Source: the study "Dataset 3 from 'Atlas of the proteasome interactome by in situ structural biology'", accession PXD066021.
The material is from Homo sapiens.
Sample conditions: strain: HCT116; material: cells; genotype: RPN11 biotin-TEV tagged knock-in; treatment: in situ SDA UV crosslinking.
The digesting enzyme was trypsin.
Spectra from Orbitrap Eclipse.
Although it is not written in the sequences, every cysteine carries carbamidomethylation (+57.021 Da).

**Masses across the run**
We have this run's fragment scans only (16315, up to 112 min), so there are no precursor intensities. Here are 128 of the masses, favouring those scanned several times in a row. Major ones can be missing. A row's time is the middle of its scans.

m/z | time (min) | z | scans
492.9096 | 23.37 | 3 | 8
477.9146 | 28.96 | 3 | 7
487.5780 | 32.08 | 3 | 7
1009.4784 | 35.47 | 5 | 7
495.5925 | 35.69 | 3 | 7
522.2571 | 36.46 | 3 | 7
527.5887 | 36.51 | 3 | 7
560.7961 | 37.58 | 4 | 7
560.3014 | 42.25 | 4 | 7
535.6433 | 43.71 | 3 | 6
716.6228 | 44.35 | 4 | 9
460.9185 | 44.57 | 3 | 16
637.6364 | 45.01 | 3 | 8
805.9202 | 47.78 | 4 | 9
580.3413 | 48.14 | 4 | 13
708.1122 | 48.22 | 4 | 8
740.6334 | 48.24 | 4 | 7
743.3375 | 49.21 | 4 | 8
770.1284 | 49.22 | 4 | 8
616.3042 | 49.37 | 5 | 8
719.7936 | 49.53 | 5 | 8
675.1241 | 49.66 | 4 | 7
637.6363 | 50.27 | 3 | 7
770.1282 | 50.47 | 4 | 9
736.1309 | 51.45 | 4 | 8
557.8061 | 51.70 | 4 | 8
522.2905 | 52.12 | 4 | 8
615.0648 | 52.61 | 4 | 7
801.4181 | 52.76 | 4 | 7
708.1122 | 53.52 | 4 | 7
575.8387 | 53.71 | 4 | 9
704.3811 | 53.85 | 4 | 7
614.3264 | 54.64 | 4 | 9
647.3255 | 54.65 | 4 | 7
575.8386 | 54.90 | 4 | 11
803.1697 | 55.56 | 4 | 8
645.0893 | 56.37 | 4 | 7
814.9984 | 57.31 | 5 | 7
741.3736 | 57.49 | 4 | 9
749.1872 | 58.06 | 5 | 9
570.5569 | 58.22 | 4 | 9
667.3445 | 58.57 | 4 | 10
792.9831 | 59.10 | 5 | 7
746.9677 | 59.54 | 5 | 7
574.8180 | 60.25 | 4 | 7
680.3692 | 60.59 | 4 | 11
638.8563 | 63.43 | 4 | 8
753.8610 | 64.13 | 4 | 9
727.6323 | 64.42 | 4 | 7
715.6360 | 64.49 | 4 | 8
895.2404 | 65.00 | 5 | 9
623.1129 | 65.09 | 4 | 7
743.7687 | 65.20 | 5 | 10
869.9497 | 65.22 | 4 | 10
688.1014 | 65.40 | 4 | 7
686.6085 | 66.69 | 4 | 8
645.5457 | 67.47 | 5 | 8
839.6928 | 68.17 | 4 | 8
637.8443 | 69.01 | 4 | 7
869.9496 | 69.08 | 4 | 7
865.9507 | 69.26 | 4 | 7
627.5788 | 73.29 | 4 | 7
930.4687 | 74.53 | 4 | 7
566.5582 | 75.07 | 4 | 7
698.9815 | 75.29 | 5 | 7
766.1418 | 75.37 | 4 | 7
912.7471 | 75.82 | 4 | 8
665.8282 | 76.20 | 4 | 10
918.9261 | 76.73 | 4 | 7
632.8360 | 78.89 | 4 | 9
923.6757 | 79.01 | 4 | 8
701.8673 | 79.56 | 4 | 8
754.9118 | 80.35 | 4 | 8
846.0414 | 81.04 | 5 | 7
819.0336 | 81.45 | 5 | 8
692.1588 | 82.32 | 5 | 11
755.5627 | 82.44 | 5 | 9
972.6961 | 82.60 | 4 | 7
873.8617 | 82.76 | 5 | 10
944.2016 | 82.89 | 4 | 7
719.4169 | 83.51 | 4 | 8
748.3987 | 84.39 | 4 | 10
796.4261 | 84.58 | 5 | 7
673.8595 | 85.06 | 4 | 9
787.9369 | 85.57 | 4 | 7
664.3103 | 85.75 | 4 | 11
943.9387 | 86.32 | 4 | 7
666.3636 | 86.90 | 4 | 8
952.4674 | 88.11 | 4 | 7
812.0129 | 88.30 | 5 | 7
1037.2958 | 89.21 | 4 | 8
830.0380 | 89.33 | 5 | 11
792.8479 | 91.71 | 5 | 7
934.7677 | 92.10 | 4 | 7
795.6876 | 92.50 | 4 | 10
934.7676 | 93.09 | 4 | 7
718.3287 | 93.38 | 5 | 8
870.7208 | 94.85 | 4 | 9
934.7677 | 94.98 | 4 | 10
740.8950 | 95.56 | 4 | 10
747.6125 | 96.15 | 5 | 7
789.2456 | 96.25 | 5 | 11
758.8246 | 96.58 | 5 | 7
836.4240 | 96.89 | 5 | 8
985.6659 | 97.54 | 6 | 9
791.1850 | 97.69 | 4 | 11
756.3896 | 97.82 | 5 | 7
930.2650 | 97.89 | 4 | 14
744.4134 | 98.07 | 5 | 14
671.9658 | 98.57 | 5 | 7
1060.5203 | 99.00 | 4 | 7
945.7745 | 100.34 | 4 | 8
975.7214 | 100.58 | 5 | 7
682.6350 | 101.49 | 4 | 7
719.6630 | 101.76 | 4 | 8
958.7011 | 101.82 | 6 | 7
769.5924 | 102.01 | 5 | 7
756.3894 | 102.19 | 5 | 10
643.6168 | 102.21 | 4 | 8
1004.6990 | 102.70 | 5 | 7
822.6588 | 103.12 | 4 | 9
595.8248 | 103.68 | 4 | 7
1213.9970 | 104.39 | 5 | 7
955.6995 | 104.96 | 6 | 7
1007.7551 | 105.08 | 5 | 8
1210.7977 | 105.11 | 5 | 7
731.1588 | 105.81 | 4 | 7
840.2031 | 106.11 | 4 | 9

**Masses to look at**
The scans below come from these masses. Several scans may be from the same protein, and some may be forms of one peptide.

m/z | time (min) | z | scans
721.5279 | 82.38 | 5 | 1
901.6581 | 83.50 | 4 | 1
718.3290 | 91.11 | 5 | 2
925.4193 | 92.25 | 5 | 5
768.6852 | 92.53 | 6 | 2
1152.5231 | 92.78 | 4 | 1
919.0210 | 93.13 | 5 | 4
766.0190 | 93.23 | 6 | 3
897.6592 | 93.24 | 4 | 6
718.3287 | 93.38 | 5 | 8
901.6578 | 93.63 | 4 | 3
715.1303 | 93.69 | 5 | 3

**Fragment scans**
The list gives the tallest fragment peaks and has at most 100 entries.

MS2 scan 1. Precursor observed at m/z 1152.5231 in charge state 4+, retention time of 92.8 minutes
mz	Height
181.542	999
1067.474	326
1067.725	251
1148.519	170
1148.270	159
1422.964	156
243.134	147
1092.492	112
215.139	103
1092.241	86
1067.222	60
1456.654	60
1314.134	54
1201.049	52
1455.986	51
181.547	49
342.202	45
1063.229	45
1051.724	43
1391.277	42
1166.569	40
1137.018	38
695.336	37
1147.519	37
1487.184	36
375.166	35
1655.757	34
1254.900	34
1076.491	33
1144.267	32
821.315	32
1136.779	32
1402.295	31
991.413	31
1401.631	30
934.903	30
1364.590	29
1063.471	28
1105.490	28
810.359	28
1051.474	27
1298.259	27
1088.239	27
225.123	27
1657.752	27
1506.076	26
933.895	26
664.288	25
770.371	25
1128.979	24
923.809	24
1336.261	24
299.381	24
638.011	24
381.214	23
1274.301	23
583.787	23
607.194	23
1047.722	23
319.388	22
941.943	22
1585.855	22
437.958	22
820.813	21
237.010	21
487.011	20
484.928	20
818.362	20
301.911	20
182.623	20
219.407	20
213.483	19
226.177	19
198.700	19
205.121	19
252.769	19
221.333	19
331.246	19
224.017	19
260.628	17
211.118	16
Match: EIVPYNMAHNAEHEACDLLM[Oxidation]EIEQVDMLEKDIDENAYAK
ID confidence: likely
Alternatives: EIVPYNMAHNAEHEACDLLMEIEQVDM[Oxidation]LEKDIDENAYAK (long shot)
From: 26S proteasome non-ATPase regulatory subunit 2 (PSMD2, Q13200)
Ion assignments (top candidate):
1148.519	precursor-NH3(4+) iso1
1148.270	precursor-NH3(4+)
243.134	b2
215.139	a2
1067.222	y36(4+)
342.202	b3
1166.569	y10
695.336	y6
991.413	b17(2+)
810.359	y7
225.123	b2-H2O
933.895	b16(2+)
770.371	y13(2+)
381.214	y3
583.787	y10(2+)
818.362	b14(2+)

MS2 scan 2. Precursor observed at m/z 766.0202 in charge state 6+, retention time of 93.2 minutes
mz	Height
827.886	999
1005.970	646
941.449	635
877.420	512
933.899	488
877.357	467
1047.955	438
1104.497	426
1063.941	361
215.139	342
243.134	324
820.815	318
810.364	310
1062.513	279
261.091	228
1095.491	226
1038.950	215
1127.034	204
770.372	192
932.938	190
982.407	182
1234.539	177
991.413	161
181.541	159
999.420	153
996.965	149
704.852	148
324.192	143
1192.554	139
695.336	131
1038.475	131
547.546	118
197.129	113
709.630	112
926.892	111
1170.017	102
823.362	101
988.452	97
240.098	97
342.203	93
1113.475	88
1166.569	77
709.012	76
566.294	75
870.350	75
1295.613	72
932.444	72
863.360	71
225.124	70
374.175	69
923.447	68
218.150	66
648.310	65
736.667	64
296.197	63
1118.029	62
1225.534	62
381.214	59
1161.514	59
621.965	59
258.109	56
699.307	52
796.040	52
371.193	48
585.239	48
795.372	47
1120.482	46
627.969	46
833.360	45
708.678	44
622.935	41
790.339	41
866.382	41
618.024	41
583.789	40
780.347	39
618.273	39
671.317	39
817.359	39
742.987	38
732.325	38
Match: EIVPYNMAHNAEHEACDLLMEIEQVDMLEKDIDENAYAK
ID confidence: near certain
From: 26S proteasome non-ATPase regulatory subunit 2 (PSMD2, Q13200)
Ion assignments:
827.886	y14(2+)
1005.970	y17(2+)
941.449	y16(2+)
877.420	y15(2+)
933.899	b16(2+)
1047.955	b18(2+)
1104.497	b19(2+)
215.139	a2
243.134	b2
810.364	y7
1062.513	y18(2+)
261.091	int ME
1095.491	b19-H2O(2+)
1038.950	b18-H2O(2+)
1127.034	y19(2+)
770.372	y13(2+)
932.938	y16-NH3(2+)
982.407	b17-H2O(2+)
1234.539	b21(2+)
991.413	b17(2+)
996.965	y17-H2O(2+)
704.852	y12(2+)
324.192	b3-H2O
1192.554	y20(2+)
695.336	y6
1038.475	y9
197.129	int VP
1170.017	b20(2+)
823.362	b21(3+)
240.098	int EQ-H2O
342.203	b3
1166.569	y10
709.012	y18(3+) iso1
566.294	y5
1295.613	y11
932.444	y16-H2O(2+)
225.124	b2-H2O
374.175	int LME
923.447	y8
218.150	y2
648.310	y11(2+)
736.667	b19(3+)
1118.029	y19-H2O(2+)
1225.534	b21-H2O(2+)
381.214	y3
1161.514	b20-NH3(2+)
258.109	int EQ
371.193	int IEQ
795.372	y20(3+)
627.969	y16(3+)
708.678	y18(3+)
622.935	b16(3+)
583.789	y10(2+)
780.347	b20(3+)

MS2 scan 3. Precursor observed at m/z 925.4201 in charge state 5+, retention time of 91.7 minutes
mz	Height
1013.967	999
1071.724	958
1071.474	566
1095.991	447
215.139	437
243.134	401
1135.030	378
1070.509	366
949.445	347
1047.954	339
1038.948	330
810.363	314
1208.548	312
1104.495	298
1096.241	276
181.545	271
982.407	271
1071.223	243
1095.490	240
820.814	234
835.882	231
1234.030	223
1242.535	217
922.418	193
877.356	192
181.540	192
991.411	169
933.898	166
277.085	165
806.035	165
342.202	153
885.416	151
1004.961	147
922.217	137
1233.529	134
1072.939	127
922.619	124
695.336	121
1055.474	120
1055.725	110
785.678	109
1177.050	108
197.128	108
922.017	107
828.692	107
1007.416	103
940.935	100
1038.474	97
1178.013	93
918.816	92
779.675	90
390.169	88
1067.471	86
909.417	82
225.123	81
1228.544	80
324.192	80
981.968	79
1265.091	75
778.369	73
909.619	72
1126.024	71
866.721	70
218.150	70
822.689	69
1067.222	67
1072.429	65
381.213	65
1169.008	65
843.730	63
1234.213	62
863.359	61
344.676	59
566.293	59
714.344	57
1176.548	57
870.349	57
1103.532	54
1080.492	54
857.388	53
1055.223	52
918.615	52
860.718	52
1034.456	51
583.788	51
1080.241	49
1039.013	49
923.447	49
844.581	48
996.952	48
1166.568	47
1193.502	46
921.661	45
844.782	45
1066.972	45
Compared with scan 2, the neutral mass is about 31.99 Da heavier. Recurring here: that scan's y3, y5, y6, y7, y8, y9, y10 and y10(2+). Shifted by that mass, divided by the ion's charge: scan 2's y20(2+) to 1208.548, y20(3+) to 806.035.
Match: EIVPYNMAHNAEHEACDLLM[Oxidation]EIEQVDM[Oxidation]LEKDIDENAYAK
ID confidence: near certain
From: 26S proteasome non-ATPase regulatory subunit 2 (PSMD2, Q13200)
Ion assignments:
1013.967	y17(2+)
1095.991	b19-NH3(2+)
215.139	a2
243.134	b2
1135.030	y19(2+)
1070.509	y18(2+)
949.445	y16(2+)
1047.954	b18(2+)
1038.948	b18-H2O(2+)
810.363	y7
1208.548	y20(2+)
1104.495	b19(2+)
982.407	b17-H2O(2+)
1095.490	b19-H2O(2+)
835.882	y14(2+)
1234.030	b21-NH3(2+)
1242.535	b21(2+)
922.418	precursor-NH3(5+) iso2
991.411	b17(2+)
933.898	b16(2+)
277.085	int M[Oxidation]E
806.035	y20(3+)
342.202	b3
885.416	y15(2+)
1004.961	y17-H2O(2+)
922.217	precursor-NH3(5+) iso1
1233.529	b21-H2O(2+)
922.619	precursor-NH3(5+) iso3
695.336	y6
785.678	b20(3+)
1177.050	y20-CH4SO(2+) iso1
197.128	int VP
922.017	precursor-NH3(5+)
828.692	b21(3+)
940.935	y16-NH3(2+)
1038.474	y9
1178.013	b20(2+)
390.169	int LM[Oxidation]E
225.123	b2-H2O
324.192	b3-H2O
981.968	y17-CH4SO(2+)
1265.091	y21(2+)
778.369	y13(2+)
1126.024	y19-H2O(2+)
218.150	y2
381.213	y3
1169.008	b20-H2O(2+)
843.730	y21(3+)
1234.213	b31(3+)
566.293	y5
1176.548	y20-CH4SO(2+)
583.788	y10(2+)
923.447	y8
1166.568	y10

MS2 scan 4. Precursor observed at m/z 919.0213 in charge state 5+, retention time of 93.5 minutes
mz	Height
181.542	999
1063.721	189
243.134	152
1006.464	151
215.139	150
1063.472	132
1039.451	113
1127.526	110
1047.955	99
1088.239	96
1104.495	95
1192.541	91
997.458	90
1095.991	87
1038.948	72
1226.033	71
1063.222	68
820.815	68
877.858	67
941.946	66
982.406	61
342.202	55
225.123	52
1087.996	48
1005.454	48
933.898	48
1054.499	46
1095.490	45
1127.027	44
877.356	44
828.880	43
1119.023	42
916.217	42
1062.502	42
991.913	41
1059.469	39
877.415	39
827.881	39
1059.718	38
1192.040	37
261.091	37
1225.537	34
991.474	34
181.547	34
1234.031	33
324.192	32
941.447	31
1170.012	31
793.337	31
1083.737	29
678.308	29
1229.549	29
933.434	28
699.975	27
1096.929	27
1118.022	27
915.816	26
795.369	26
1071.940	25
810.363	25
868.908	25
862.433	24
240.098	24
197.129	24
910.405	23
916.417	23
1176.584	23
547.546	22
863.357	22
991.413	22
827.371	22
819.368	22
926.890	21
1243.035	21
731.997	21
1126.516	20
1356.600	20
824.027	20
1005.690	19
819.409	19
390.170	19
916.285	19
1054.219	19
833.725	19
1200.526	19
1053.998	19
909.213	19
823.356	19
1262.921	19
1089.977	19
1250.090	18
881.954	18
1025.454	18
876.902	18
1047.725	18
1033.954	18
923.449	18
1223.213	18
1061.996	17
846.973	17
Same neutral mass as scan 2, in a different charge state and at about the same time. Shared peaks include scan 2's y8, y14(2+), y15(2+), y16(2+), y18(2+), y19(2+), y20(2+) and y20(3+).
Match: EIVPYNMAHNAEHEACDLLMEIEQVDMLEKDIDENAYAK
ID confidence: very likely
From: 26S proteasome non-ATPase regulatory subunit 2 (PSMD2, Q13200)
Ion assignments:
243.134	b2
215.139	a2
1039.451	b18-NH3(2+)
1127.526	y19(2+) iso1
1047.955	b18(2+)
1104.495	b19(2+)
1192.541	y20(2+)
997.458	y17-NH3(2+)
1095.991	b19-NH3(2+)
1038.948	b18-H2O(2+)
1226.033	b21-NH3(2+)
941.946	y16(2+) iso1
982.406	b17-H2O(2+)
342.202	b3
225.123	b2-H2O
933.898	b16(2+)
1054.499	y18-NH3(2+) iso1
1095.490	b19-H2O(2+)
1127.027	y19(2+)
1062.502	y18(2+)
991.913	b17(2+) iso1
877.415	y15(2+)
827.881	y14(2+)
1225.537	b21-H2O(2+)
324.192	b3-H2O
941.447	y16(2+)
1170.012	b20(2+)
793.337	y7-NH3
678.308	y6-NH3
1118.022	y19-H2O(2+)
795.369	y20(3+)
810.363	y7
868.908	y15-NH3(2+)
991.413	b17(2+)
819.368	y14-NH3(2+)
1053.998	y18-NH3(2+)
823.356	b21(3+)
923.449	y8

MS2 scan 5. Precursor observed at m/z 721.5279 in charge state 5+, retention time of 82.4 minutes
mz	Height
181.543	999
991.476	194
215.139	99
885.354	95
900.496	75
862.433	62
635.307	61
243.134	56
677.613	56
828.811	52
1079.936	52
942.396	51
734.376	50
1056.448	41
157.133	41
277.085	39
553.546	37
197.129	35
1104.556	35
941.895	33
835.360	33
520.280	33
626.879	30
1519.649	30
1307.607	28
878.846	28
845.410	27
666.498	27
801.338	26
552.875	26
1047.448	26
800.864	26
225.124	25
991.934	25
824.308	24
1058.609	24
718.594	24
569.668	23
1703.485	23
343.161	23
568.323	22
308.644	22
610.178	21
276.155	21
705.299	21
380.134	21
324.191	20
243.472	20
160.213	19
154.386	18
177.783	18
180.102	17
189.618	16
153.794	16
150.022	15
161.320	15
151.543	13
Match: EIVPYNM[Oxidation]AHNAEHEACDLLM[Oxidation]EIEQVDMLEK
ID confidence: very likely
From: 26S proteasome non-ATPase regulatory subunit 2 (PSMD2, Q13200)
Ion assignments:
991.476	y8
215.139	a2
862.433	y7
635.307	y5
243.134	b2
942.396	b16(2+) iso1
734.376	y6
1104.556	y9
941.895	b16(2+)
520.280	y4
845.410	y7-NH3
225.124	b2-H2O
343.161	int QVD
276.155	y2
324.191	b3-H2O

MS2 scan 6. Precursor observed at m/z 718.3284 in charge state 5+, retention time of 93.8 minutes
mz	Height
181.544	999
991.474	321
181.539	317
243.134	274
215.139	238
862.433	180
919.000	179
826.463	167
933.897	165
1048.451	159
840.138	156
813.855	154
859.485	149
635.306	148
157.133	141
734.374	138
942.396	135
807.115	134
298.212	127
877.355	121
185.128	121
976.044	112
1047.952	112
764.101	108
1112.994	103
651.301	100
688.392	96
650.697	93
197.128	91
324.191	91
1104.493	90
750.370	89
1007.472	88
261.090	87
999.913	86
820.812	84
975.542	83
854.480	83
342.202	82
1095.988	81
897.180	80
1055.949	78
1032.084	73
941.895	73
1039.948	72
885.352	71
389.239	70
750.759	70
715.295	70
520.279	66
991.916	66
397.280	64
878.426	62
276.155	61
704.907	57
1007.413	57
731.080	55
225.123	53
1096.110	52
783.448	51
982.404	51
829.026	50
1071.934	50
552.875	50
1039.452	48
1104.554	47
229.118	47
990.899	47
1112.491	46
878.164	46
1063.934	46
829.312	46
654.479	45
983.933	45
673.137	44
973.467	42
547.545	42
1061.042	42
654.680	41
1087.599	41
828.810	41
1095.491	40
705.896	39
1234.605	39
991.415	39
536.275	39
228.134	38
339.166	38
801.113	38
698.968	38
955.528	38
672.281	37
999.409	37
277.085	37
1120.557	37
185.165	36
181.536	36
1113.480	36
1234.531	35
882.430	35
Relative to scan 5, this peptide measures about 16.00 Da lighter. The peaks in common include scan 5's b16(2+), y2, y4, y5, y6, y7, y8 and y9.
Match: EIVPYNM[Oxidation]AHNAEHEACDLLMEIEQVDMLEK
ID confidence: toss-up
Alternatives: EIVPYNMAHNAEHEACDLLM[Oxidation]EIEQVDMLEK (long shot)
From: 26S proteasome non-ATPase regulatory subunit 2 (PSMD2, Q13200)
Ion assignments (top candidate):
991.474	y8
243.134	b2
215.139	a2
862.433	y7
635.306	y5
734.374	y6
942.396	b16(2+) iso1
1112.994	b19(2+) iso1
324.191	b3-H2O
999.913	b17(2+) iso1
342.202	b3
1055.949	b18(2+)
941.895	b16(2+)
389.239	y3
520.279	y4
276.155	y2
225.123	b2-H2O
1104.554	y9
990.899	b17-NH3(2+)
1112.491	b19(2+)
973.467	y8-H2O
999.409	b17(2+)

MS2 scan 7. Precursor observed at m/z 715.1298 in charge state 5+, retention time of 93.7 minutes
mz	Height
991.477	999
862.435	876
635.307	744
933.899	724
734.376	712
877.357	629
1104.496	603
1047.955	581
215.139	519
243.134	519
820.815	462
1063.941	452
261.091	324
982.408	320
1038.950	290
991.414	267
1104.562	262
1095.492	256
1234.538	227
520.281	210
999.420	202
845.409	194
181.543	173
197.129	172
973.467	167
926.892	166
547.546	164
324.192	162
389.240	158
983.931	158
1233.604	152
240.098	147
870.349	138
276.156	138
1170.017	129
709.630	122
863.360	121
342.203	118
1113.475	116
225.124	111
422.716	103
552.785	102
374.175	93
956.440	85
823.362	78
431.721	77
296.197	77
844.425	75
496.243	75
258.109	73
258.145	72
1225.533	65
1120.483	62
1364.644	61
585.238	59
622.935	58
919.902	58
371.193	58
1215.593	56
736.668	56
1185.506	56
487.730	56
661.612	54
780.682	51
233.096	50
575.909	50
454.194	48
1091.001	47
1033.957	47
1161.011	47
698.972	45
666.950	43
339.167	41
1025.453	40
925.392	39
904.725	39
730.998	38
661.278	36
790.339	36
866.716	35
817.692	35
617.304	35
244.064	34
Relative to scan 5, the neutral mass is about 31.99 Da lighter. Shared peaks include scan 5's b2, y2, y4, y5, y6, y7, y8 and y9.
Match: EIVPYNMAHNAEHEACDLLMEIEQVDMLEK
ID confidence: near certain
From: 26S proteasome non-ATPase regulatory subunit 2 (PSMD2, Q13200)
Ion assignments:
991.477	y8
862.435	y7
635.307	y5
933.899	b16(2+)
734.376	y6
1104.496	b19(2+)
1047.955	b18(2+)
215.139	a2
243.134	b2
261.091	int ME
982.408	b17-H2O(2+)
1038.950	b18-H2O(2+)
991.414	b17(2+)
1104.562	y9
1095.492	b19-H2O(2+)
1234.538	b21(2+)
520.281	y4
845.409	y7-NH3
197.129	int VP
973.467	y8-H2O
324.192	b3-H2O
389.240	y3
1233.604	y10
240.098	int EQ-H2O
276.156	y2
1170.017	b20(2+)
342.203	b3
225.124	b2-H2O
422.716	y7-H2O(2+)
552.785	y9(2+)
374.175	int LME
823.362	b21(3+)
431.721	y7(2+)
844.425	y7-H2O
496.243	y8(2+)
258.109	int EQ
258.145	y2-H2O
1225.533	b21-H2O(2+)
1364.644	y11
622.935	b16(3+)
371.193	int IEQ
1215.593	y10-H2O
736.668	b19(3+)
487.730	y8-NH3(2+)
661.612	b17(3+) iso1
233.096	int ME-CO
1161.011	b20-H2O(2+)
698.972	b18(3+)
925.392	b16-NH3(2+)
661.278	b17(3+)
617.304	y10(2+)

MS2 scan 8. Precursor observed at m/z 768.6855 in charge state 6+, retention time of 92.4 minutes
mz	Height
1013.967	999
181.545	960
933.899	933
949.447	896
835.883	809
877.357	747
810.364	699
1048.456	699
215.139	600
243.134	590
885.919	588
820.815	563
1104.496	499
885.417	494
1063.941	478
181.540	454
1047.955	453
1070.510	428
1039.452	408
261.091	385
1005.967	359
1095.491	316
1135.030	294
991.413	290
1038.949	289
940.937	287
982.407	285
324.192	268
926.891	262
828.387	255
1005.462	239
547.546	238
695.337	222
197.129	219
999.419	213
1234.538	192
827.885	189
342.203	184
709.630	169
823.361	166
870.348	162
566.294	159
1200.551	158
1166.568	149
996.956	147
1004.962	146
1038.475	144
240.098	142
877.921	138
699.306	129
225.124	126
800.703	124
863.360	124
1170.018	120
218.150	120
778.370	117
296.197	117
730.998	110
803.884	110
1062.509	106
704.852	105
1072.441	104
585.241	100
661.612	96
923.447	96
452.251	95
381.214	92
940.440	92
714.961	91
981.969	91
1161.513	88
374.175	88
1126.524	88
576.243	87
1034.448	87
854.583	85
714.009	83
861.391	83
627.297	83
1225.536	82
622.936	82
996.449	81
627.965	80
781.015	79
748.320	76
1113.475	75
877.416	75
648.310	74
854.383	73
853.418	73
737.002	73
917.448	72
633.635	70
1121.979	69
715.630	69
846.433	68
Compared with scan 3, this peptide measures about 15.99 Da lighter. Recurring here: scan 3's y10, y13(2+), y14(2+), y15(2+), y16(2+), y17(2+), y18(2+) and y19(2+). Shifted by that mass, divided by the ion's charge: scan 3's b20(2+) to 1170.018, b21(2+) to 1234.538, b21(3+) to 823.361, y20(2+) to 1200.551, y20(3+) to 800.703.
Match: EIVPYNMAHNAEHEACDLLMEIEQVDM[Oxidation]LEKDIDENAYAK
ID confidence: near certain
From: 26S proteasome non-ATPase regulatory subunit 2 (PSMD2, Q13200)
Ion assignments:
1013.967	y17(2+)
933.899	b16(2+)
949.447	y16(2+)
835.883	y14(2+)
810.364	y7
1048.456	b18(2+) iso1
215.139	a2
243.134	b2
885.919	y15(2+) iso1
1104.496	b19(2+)
885.417	y15(2+)
1047.955	b18(2+)
1070.510	y18(2+)
1039.452	b18-H2O(2+) iso1
261.091	int ME
1005.967	y17-NH3(2+) iso1
1095.491	b19-H2O(2+)
1135.030	y19(2+)
991.413	b17(2+)
1038.949	b18-H2O(2+)
940.937	y16-NH3(2+)
982.407	b17-H2O(2+)
324.192	b3-H2O
1005.462	y17-NH3(2+)
695.337	y6
197.129	int VP
1234.538	b21(2+)
342.203	b3
823.361	b21(3+)
566.294	y5
1200.551	y20(2+)
1166.568	y10
1004.962	y17-H2O(2+)
1038.475	y9
225.124	b2-H2O
800.703	y20(3+)
1170.018	b20(2+)
218.150	y2
778.370	y13(2+)
803.884	y14-CH4SO(2+)
704.852	y12(2+)
923.447	y8
452.251	y4
381.214	y3
940.440	y16-H2O(2+)
981.969	y17-CH4SO(2+)
1161.513	b20-NH3(2+)
374.175	int LME
1126.524	y19-NH3(2+)
714.009	y18(3+)
1225.536	b21-H2O(2+)
622.936	b16(3+)
648.310	y11(2+)
853.418	y15-CH4SO(2+)
917.448	y16-CH4SO(2+)

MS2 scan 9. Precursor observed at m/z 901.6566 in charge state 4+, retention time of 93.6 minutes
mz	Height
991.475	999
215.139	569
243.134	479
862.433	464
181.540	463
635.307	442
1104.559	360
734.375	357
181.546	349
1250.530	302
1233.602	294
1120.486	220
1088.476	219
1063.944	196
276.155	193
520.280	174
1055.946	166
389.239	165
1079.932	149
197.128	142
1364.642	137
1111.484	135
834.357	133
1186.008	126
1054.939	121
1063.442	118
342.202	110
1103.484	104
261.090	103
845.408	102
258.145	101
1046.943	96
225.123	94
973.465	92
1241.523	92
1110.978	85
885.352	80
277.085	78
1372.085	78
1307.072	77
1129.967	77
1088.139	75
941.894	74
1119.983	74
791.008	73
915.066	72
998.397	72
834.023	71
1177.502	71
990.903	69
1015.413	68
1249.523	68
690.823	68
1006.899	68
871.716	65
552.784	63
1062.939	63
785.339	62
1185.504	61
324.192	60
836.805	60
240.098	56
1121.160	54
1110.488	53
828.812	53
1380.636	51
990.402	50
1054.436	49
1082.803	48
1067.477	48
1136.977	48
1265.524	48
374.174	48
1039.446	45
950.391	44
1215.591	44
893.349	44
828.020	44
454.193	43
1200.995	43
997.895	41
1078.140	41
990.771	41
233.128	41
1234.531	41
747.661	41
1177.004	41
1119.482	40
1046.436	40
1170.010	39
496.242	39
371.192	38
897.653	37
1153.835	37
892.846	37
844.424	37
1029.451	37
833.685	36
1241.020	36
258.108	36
Same neutral mass as scan 5, at another charge, but 11 min later. The peaks in common include that scan's b16(2+), y2, y4, y5, y6, y7, y8 and y9.
Match: EIVPYNM[Oxidation]AHNAEHEACDLLM[Oxidation]EIEQVDMLEK
ID confidence: likely
From: 26S proteasome non-ATPase regulatory subunit 2 (PSMD2, Q13200), if the peptide is right
Ion assignments:
991.475	y8
215.139	a2
243.134	b2
862.433	y7
635.307	y5
1104.559	y9
734.375	y6
1250.530	b21(2+)
1233.602	y10
1088.476	y27(3+) iso1
276.155	y2
520.280	y4
1055.946	b18(2+)
389.239	y3
197.128	int VP
834.357	b21(3+) iso1
1186.008	b20(2+)
342.202	b3
1103.484	b19-H2O(2+)
845.408	y7-NH3
258.145	y2-H2O
1046.943	b18-H2O(2+)
225.123	b2-H2O
973.465	y8-H2O
1241.523	b21-H2O(2+)
277.085	int M[Oxidation]E
1307.072	b22(2+)
1088.139	y27(3+)
941.894	b16(2+)
791.008	b20(3+)
834.023	b21(3+)
1177.502	b20-NH3(2+)
990.903	b17-NH3(2+)
690.823	y11(2+)
871.716	b22(3+)
552.784	y9(2+)
324.192	b3-H2O
240.098	int EQ-H2O
1121.160	y28(3+)
1380.636	y11
990.402	b17-H2O(2+)
374.174	int MLE
1215.591	y10-H2O
1177.004	b20-H2O(2+)
496.242	y8(2+)
371.192	int IEQ
844.424	y7-H2O
258.108	int EQ

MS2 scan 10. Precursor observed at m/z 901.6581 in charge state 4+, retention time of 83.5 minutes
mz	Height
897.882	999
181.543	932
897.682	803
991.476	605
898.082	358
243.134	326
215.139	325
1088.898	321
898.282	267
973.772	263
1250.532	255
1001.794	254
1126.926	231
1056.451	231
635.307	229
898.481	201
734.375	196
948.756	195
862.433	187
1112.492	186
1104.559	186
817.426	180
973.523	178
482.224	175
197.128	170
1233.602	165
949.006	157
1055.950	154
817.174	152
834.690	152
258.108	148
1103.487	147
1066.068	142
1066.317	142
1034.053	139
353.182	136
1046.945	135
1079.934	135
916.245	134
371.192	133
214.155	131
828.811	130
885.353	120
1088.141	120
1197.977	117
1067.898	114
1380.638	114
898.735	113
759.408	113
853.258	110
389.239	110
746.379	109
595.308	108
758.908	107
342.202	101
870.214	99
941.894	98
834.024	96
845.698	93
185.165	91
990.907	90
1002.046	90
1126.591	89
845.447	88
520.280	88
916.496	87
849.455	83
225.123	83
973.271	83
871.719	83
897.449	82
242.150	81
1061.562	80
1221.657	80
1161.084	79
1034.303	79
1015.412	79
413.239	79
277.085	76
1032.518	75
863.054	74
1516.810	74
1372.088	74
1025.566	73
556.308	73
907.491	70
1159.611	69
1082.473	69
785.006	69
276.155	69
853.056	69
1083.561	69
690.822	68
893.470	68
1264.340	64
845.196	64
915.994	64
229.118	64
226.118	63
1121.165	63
The same neutral mass as scan 5, at another charge. The peaks in common include that scan's b16(2+), y2, y4, y5, y6, y7, y8 and y9.
Match: EIVPYNM[Oxidation]AHNAEHEACDLLM[Oxidation]EIEQVDMLEK
ID confidence: very likely
From: 26S proteasome non-ATPase regulatory subunit 2 (PSMD2, Q13200)
Ion assignments:
991.476	y8
243.134	b2
215.139	a2
1250.532	b21(2+)
1056.451	b18(2+) iso1
635.307	y5
734.375	y6
862.433	y7
1112.492	b19(2+)
1104.559	y9
1233.602	y10
1055.950	b18(2+)
1103.487	b19-H2O(2+)
353.182	int IEQ-H2O
1046.945	b18-H2O(2+)
371.192	int IEQ
1088.141	y27(3+)
1380.638	y11
389.239	y3
342.202	b3
941.894	b16(2+)
834.024	b21(3+)
520.280	y4
225.123	b2-H2O
871.719	b22(3+)
276.155	y2
690.822	y11(2+)
1121.165	y28(3+)

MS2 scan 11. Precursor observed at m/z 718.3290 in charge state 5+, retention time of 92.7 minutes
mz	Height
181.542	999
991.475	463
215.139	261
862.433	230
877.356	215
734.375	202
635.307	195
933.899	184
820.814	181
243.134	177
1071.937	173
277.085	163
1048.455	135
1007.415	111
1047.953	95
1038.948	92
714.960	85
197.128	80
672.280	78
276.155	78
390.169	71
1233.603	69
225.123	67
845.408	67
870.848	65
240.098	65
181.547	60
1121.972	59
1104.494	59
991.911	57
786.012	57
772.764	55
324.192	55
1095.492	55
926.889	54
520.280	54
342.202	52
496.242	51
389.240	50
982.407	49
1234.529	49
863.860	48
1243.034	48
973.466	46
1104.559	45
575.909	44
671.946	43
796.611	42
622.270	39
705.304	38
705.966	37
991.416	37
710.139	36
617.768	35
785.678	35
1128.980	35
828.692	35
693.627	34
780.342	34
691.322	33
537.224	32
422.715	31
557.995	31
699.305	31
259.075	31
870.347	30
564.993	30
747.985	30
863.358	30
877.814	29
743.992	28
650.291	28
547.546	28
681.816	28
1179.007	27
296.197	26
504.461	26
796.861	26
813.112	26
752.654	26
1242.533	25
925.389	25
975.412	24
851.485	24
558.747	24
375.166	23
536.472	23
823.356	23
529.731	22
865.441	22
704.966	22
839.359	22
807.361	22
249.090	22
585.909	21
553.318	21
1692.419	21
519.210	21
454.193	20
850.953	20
Against scan 5, the neutral mass is about 15.99 Da lighter. Recurring here: that scan's b2, y2, y4, y5, y6, y7, y8 and y9. Moved by the same mass, divided by the ion's charge: that scan's b16(2+) to 933.899.
Match: EIVPYNMAHNAEHEACDLLM[Oxidation]EIEQVDMLEK
ID confidence: near certain
From: 26S proteasome non-ATPase regulatory subunit 2 (PSMD2, Q13200)
Ion assignments:
991.475	y8
215.139	a2
862.433	y7
734.375	y6
635.307	y5
933.899	b16(2+)
243.134	b2
277.085	int M[Oxidation]E
1048.455	b18(2+) iso1
1047.953	b18(2+)
1038.948	b18-H2O(2+)
197.128	int VP
276.155	y2
390.169	int LM[Oxidation]E
1233.603	y10
225.123	b2-H2O
845.408	y7-NH3
1104.494	b19(2+)
991.911	b17(2+) iso1
786.012	b20(3+) iso1
324.192	b3-H2O
1095.492	b19-H2O(2+)
520.280	y4
342.202	b3
496.242	y8(2+)
389.240	y3
982.407	b17-H2O(2+)
1243.034	b21(2+) iso1
973.466	y8-H2O
1104.559	y9
991.416	b17(2+)
785.678	b20(3+)
828.692	b21(3+)
422.715	y7-H2O(2+)
259.075	int M[Oxidation]E-H2O
681.816	y11-H2O(2+)
1242.533	b21(2+)
925.389	b16-NH3(2+)
375.166	int PYN
249.090	int M[Oxidation]E-CO
519.210	int M[Oxidation]EIE

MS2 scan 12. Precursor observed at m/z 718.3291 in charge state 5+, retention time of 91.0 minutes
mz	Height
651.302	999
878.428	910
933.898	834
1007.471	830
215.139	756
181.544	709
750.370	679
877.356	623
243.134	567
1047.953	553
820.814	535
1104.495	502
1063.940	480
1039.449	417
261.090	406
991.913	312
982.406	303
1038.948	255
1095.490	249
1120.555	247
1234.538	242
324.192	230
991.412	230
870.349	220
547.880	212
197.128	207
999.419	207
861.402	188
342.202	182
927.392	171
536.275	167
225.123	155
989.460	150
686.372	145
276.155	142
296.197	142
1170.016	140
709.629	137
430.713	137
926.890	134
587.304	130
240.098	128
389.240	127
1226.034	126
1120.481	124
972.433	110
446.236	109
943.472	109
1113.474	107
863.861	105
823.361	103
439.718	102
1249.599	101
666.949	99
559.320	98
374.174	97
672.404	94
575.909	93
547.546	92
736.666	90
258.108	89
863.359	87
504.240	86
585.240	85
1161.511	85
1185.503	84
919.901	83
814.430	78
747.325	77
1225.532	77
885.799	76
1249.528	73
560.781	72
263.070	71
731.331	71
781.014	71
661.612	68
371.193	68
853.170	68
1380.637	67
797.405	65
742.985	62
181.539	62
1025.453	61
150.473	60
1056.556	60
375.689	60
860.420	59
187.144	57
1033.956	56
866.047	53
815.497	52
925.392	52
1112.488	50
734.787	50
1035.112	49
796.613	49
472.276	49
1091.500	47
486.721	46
Same precursor as scan 11, but 2 min earlier. A modification may sit on another residue here, which would move the fragments between the two sites. The peaks in common include scan 11's b2, b3, b16(2+), b17(2+), b18(2+), b19(2+), y2 and y3.
Match: EIVPYNMAHNAEHEACDLLMEIEQVDM[Oxidation]LEK
ID confidence: near certain
From: 26S proteasome non-ATPase regulatory subunit 2 (PSMD2, Q13200)
Ion assignments:
651.302	y5
878.428	y7
933.898	b16(2+)
1007.471	y8
215.139	a2
750.370	y6
243.134	b2
1047.953	b18(2+)
1104.495	b19(2+)
1039.449	b18-NH3(2+)
261.090	int ME
991.913	b17(2+) iso1
982.406	b17-H2O(2+)
1038.948	b18-H2O(2+)
1095.490	b19-H2O(2+)
1120.555	y9
1234.538	b21(2+)
324.192	b3-H2O
991.412	b17(2+)
197.128	int VP
861.402	y7-NH3
342.202	b3
536.275	y4
225.123	b2-H2O
989.460	y8-H2O
686.372	y6-CH4SO
276.155	y2
1170.016	b20(2+)
430.713	y7-H2O(2+)
587.304	y5-CH4SO
240.098	int EQ-H2O
389.240	y3
1226.034	b21-NH3(2+)
943.472	y8-CH4SO
823.361	b21(3+)
439.718	y7(2+)
1249.599	y10
374.174	int LME
736.666	b19(3+)
258.108	int EQ
504.240	y8(2+)
1161.511	b20-NH3(2+)
814.430	y7-CH4SO
1225.532	b21-H2O(2+)
560.781	y9(2+)
263.070	int DM[Oxidation]
371.193	int IEQ
1380.637	y11
1056.556	y9-CH4SO
375.689	y6(2+)
860.420	y7-H2O
925.392	b16-NH3(2+)
472.276	y4-CH4SO

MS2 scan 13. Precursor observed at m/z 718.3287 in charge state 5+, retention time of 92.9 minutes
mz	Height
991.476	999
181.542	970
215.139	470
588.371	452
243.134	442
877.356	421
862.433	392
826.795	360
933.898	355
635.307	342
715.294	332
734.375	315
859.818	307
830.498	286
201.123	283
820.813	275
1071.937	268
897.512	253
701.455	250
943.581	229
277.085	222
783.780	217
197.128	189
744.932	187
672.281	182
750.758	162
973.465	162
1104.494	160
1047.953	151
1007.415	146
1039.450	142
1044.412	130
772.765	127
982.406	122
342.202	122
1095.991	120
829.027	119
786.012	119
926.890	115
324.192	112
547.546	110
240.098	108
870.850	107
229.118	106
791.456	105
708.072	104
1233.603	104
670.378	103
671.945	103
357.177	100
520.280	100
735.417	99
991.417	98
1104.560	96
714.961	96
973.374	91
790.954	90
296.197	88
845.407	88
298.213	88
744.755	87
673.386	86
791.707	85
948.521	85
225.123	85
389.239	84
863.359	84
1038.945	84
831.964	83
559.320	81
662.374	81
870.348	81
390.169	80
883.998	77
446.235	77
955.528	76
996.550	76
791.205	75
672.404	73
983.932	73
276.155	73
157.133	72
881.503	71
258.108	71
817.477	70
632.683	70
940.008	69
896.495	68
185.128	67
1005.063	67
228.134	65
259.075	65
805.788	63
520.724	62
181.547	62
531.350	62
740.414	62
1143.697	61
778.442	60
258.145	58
Same precursor as scan 11 and at about the same time. Recurring here: that scan's y3, y4, y5, y6, y7, y8, y9 and y10.
Match: EIVPYNMAHNAEHEACDLLM[Oxidation]EIEQVDMLEK
ID confidence: near certain
From: 26S proteasome non-ATPase regulatory subunit 2 (PSMD2, Q13200)
Ion assignments:
991.476	y8
215.139	a2
243.134	b2
862.433	y7
933.898	b16(2+)
635.307	y5
734.375	y6
973.465	y8-H2O
1104.494	b19(2+)
1047.953	b18(2+)
1039.450	b18-H2O(2+) iso1
982.406	b17-H2O(2+)
342.202	b3
1095.991	b19-NH3(2+)
324.192	b3-H2O
1233.603	y10
357.177	int EQV
520.280	y4
991.417	b17(2+)
1104.560	y9
845.407	y7-NH3
225.123	b2-H2O
389.239	y3
1038.945	b18-H2O(2+)
390.169	int LM[Oxidation]E
276.155	y2
258.145	y2-H2O

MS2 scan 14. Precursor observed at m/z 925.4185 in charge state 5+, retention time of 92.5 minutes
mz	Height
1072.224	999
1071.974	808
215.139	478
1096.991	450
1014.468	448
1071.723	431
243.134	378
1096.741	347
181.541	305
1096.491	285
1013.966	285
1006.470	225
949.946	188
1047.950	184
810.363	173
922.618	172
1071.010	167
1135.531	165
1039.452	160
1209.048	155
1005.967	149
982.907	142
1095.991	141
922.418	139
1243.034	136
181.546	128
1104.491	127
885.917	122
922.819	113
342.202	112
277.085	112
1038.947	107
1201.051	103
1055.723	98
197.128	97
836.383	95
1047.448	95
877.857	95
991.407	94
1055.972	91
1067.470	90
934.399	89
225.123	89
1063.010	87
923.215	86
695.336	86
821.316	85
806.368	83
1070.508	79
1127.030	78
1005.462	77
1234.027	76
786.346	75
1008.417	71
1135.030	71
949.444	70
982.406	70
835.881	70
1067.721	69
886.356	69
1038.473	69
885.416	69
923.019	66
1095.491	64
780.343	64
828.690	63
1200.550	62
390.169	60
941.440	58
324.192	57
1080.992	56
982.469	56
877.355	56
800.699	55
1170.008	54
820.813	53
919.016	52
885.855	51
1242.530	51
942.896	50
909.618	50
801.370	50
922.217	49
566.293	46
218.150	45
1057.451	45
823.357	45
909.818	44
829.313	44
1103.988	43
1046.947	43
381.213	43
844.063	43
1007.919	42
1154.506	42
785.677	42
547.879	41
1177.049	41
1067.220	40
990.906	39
The same precursor as scan 3. Recurring here: scan 3's y7, y9, y14(2+), y15(2+), y16(2+), y17(2+), y18(2+) and y19(2+).
Match: EIVPYNMAHNAEHEACDLLM[Oxidation]EIEQVDM[Oxidation]LEKDIDENAYAK
ID confidence: very likely
From: 26S proteasome non-ATPase regulatory subunit 2 (PSMD2, Q13200)
Ion assignments:
215.139	a2
1096.991	b19-NH3(2+) iso2
1014.468	y17(2+) iso1
243.134	b2
1096.491	b19-NH3(2+) iso1
1013.966	y17(2+)
1006.470	y17-NH3(2+) iso2
1047.950	b18(2+)
810.363	y7
1071.010	y18(2+) iso1
1135.531	y19(2+) iso1
1039.452	b18-H2O(2+) iso1
1005.967	y17-NH3(2+) iso1
982.907	b17-NH3(2+)
1095.991	b19-NH3(2+)
1243.034	b21(2+) iso1
1104.491	b19(2+)
885.917	y15(2+) iso1
342.202	b3
1038.947	b18-H2O(2+)
836.383	y14(2+) iso1
991.407	b17(2+)
225.123	b2-H2O
695.336	y6
1070.508	y18(2+)
1005.462	y17-NH3(2+)
1234.027	b21-NH3(2+)
1135.030	y19(2+)
949.444	y16(2+)
982.406	b17-H2O(2+)
835.881	y14(2+)
1038.473	y9
885.416	y15(2+)
1095.491	b19-H2O(2+)
828.690	b21(3+)
390.169	int LM[Oxidation]E
324.192	b3-H2O
1242.530	b21(2+)
566.293	y5
218.150	y2
381.213	y3
785.677	b20(3+)

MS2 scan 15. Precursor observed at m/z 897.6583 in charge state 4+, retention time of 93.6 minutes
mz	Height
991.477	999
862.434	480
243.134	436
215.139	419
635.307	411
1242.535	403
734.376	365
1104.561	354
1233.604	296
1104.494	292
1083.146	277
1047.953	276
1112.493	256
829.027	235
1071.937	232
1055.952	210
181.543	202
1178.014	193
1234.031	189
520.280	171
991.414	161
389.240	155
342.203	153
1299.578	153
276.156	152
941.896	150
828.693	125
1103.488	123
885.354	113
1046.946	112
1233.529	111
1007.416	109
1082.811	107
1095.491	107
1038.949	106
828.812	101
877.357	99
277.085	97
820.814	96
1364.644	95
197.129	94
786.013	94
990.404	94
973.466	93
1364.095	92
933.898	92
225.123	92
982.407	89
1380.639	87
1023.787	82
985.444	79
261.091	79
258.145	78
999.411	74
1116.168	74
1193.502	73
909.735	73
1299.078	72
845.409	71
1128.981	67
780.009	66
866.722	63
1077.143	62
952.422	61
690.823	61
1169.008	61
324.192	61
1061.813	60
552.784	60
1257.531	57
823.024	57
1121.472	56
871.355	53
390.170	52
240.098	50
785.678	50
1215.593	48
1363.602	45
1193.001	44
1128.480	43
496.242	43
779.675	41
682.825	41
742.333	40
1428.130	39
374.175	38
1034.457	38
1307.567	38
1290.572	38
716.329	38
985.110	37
Same neutral mass as scan 13, in a different charge state. A modification may sit on another residue here, which would move the fragments between the two sites. Shared peaks include that scan's y3, y4, y5, y6, y7, y8, y9 and y10.
Match: EIVPYNM[Oxidation]AHNAEHEACDLLMEIEQVDMLEK
ID confidence: likely
Alternatives: EIVPYNMAHNAEHEACDLLM[Oxidation]EIEQVDMLEK (long shot)
From: 26S proteasome non-ATPase regulatory subunit 2 (PSMD2, Q13200)
Ion assignments (top candidate):
991.477	y8
862.434	y7
243.134	b2
215.139	a2
635.307	y5
1242.535	b21(2+)
734.376	y6
1104.561	y9
1233.604	y10
1083.146	y27(3+) iso1
1112.493	b19(2+)
829.027	b21(3+) iso1
1055.952	b18(2+)
1178.014	b20(2+)
1234.031	b21-NH3(2+)
520.280	y4
389.240	y3
342.203	b3
1299.578	b22(2+) iso1
276.156	y2
941.896	b16(2+)
828.693	b21(3+)
1103.488	b19-H2O(2+)
1046.946	b18-H2O(2+)
1233.529	b21-H2O(2+)
1082.811	y27(3+)
1364.644	y11
197.129	int VP
786.013	b20(3+) iso1
990.404	b17-H2O(2+)
973.466	y8-H2O
1364.095	b23(2+) iso1
225.123	b2-H2O
985.444	b25(3+) iso1
261.091	int ME
258.145	y2-H2O
999.411	b17(2+)
1299.078	b22(2+)
845.409	y7-NH3
1169.008	b20-H2O(2+)
324.192	b3-H2O
552.784	y9(2+)
785.678	b20(3+)
1215.593	y10-H2O
1363.602	b23(2+)
496.242	y8(2+)
682.825	y11(2+)
1428.130	y24-NH3(2+)
374.175	int LME
1290.572	b22-NH3(2+)
985.110	b25(3+)

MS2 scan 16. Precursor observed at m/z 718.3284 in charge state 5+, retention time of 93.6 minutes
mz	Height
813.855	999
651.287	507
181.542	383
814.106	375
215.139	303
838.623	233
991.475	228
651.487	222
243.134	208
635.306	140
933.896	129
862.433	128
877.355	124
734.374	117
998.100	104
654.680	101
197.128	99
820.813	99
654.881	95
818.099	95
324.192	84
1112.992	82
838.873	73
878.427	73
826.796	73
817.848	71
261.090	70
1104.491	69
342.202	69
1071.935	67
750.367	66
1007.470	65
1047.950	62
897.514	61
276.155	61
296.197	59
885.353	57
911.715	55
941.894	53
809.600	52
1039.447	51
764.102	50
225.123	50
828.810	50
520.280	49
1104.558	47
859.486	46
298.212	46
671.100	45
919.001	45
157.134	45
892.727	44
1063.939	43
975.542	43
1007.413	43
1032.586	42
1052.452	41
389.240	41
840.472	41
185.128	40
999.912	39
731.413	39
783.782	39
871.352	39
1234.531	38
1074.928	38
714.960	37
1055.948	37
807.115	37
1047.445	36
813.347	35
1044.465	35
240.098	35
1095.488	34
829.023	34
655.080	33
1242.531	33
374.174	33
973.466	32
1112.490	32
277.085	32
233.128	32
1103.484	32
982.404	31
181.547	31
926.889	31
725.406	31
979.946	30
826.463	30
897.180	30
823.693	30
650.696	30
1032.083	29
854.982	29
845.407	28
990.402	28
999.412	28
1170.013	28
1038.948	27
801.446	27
Match: EIVPYNM[Oxidation]AHNAEHEACDLLMEIEQVDMLEK
ID confidence: toss-up
Alternatives: EIVPYNMAHNAEHEACDLLM[Oxidation]EIEQVDMLEK (toss-up)
From: 26S proteasome non-ATPase regulatory subunit 2 (PSMD2, Q13200)
Ion assignments (top candidate):
215.139	a2
991.475	y8
243.134	b2
635.306	y5
862.433	y7
734.374	y6
324.192	b3-H2O
1112.992	b19(2+) iso1
817.848	b14-NH3(2+)
342.202	b3
1047.950	b18-NH3(2+) iso1
276.155	y2
941.894	b16(2+)
225.123	b2-H2O
520.280	y4
1104.558	y9
389.240	y3
999.912	b17(2+) iso1
1055.948	b18(2+)
1047.445	b18-NH3(2+)
1242.531	b21(2+)
374.174	int LME
973.466	y8-H2O
1112.490	b19(2+)
1103.484	b19-H2O(2+)
845.407	y7-NH3
990.402	b17-H2O(2+)
999.412	b17(2+)

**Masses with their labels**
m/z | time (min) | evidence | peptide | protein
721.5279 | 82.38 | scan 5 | EIVPYNM[Oxidation]AHNAEHEACDLLM[Oxidation]EIEQVDMLEK | PSMD2
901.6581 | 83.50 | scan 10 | EIVPYNM[Oxidation]AHNAEHEACDLLM[Oxidation]EIEQVDMLEK | PSMD2
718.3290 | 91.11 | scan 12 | EIVPYNMAHNAEHEACDLLMEIEQVDM[Oxidation]LEK | PSMD2
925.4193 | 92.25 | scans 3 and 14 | EIVPYNMAHNAEHEACDLLM[Oxidation]EIEQVDM[Oxidation]LEKDIDENAYAK | PSMD2
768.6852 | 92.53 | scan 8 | EIVPYNMAHNAEHEACDLLMEIEQVDM[Oxidation]LEKDIDENAYAK | PSMD2
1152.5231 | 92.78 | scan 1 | EIVPYNMAHNAEHEACDLLM[Oxidation]EIEQVDMLEKDIDENAYAK (site uncertain) | PSMD2
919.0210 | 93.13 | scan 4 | EIVPYNMAHNAEHEACDLLMEIEQVDMLEKDIDENAYAK | PSMD2
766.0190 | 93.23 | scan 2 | EIVPYNMAHNAEHEACDLLMEIEQVDMLEKDIDENAYAK | PSMD2
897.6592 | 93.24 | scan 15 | EIVPYNM[Oxidation]AHNAEHEACDLLMEIEQVDMLEK (site uncertain) | PSMD2
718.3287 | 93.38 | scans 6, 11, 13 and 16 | EIVPYNMAHNAEHEACDLLM[Oxidation]EIEQVDMLEK | PSMD2
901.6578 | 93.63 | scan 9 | EIVPYNM[Oxidation]AHNAEHEACDLLM[Oxidation]EIEQVDMLEK (uncertain) | PSMD2, if the peptide is right
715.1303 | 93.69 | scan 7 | EIVPYNMAHNAEHEACDLLMEIEQVDMLEK | PSMD2

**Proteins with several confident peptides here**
- Scans 1, 2, 3, 4, 5, 6, 7, 8, 10, 11, 12, 13, 14, 15 and 16: 2 peptides of 26S proteasome non-ATPase regulatory subunit 2 (PSMD2, Q13200). These scans cover residues 190-228 of its 908 residues. Scan 9 may belong here too.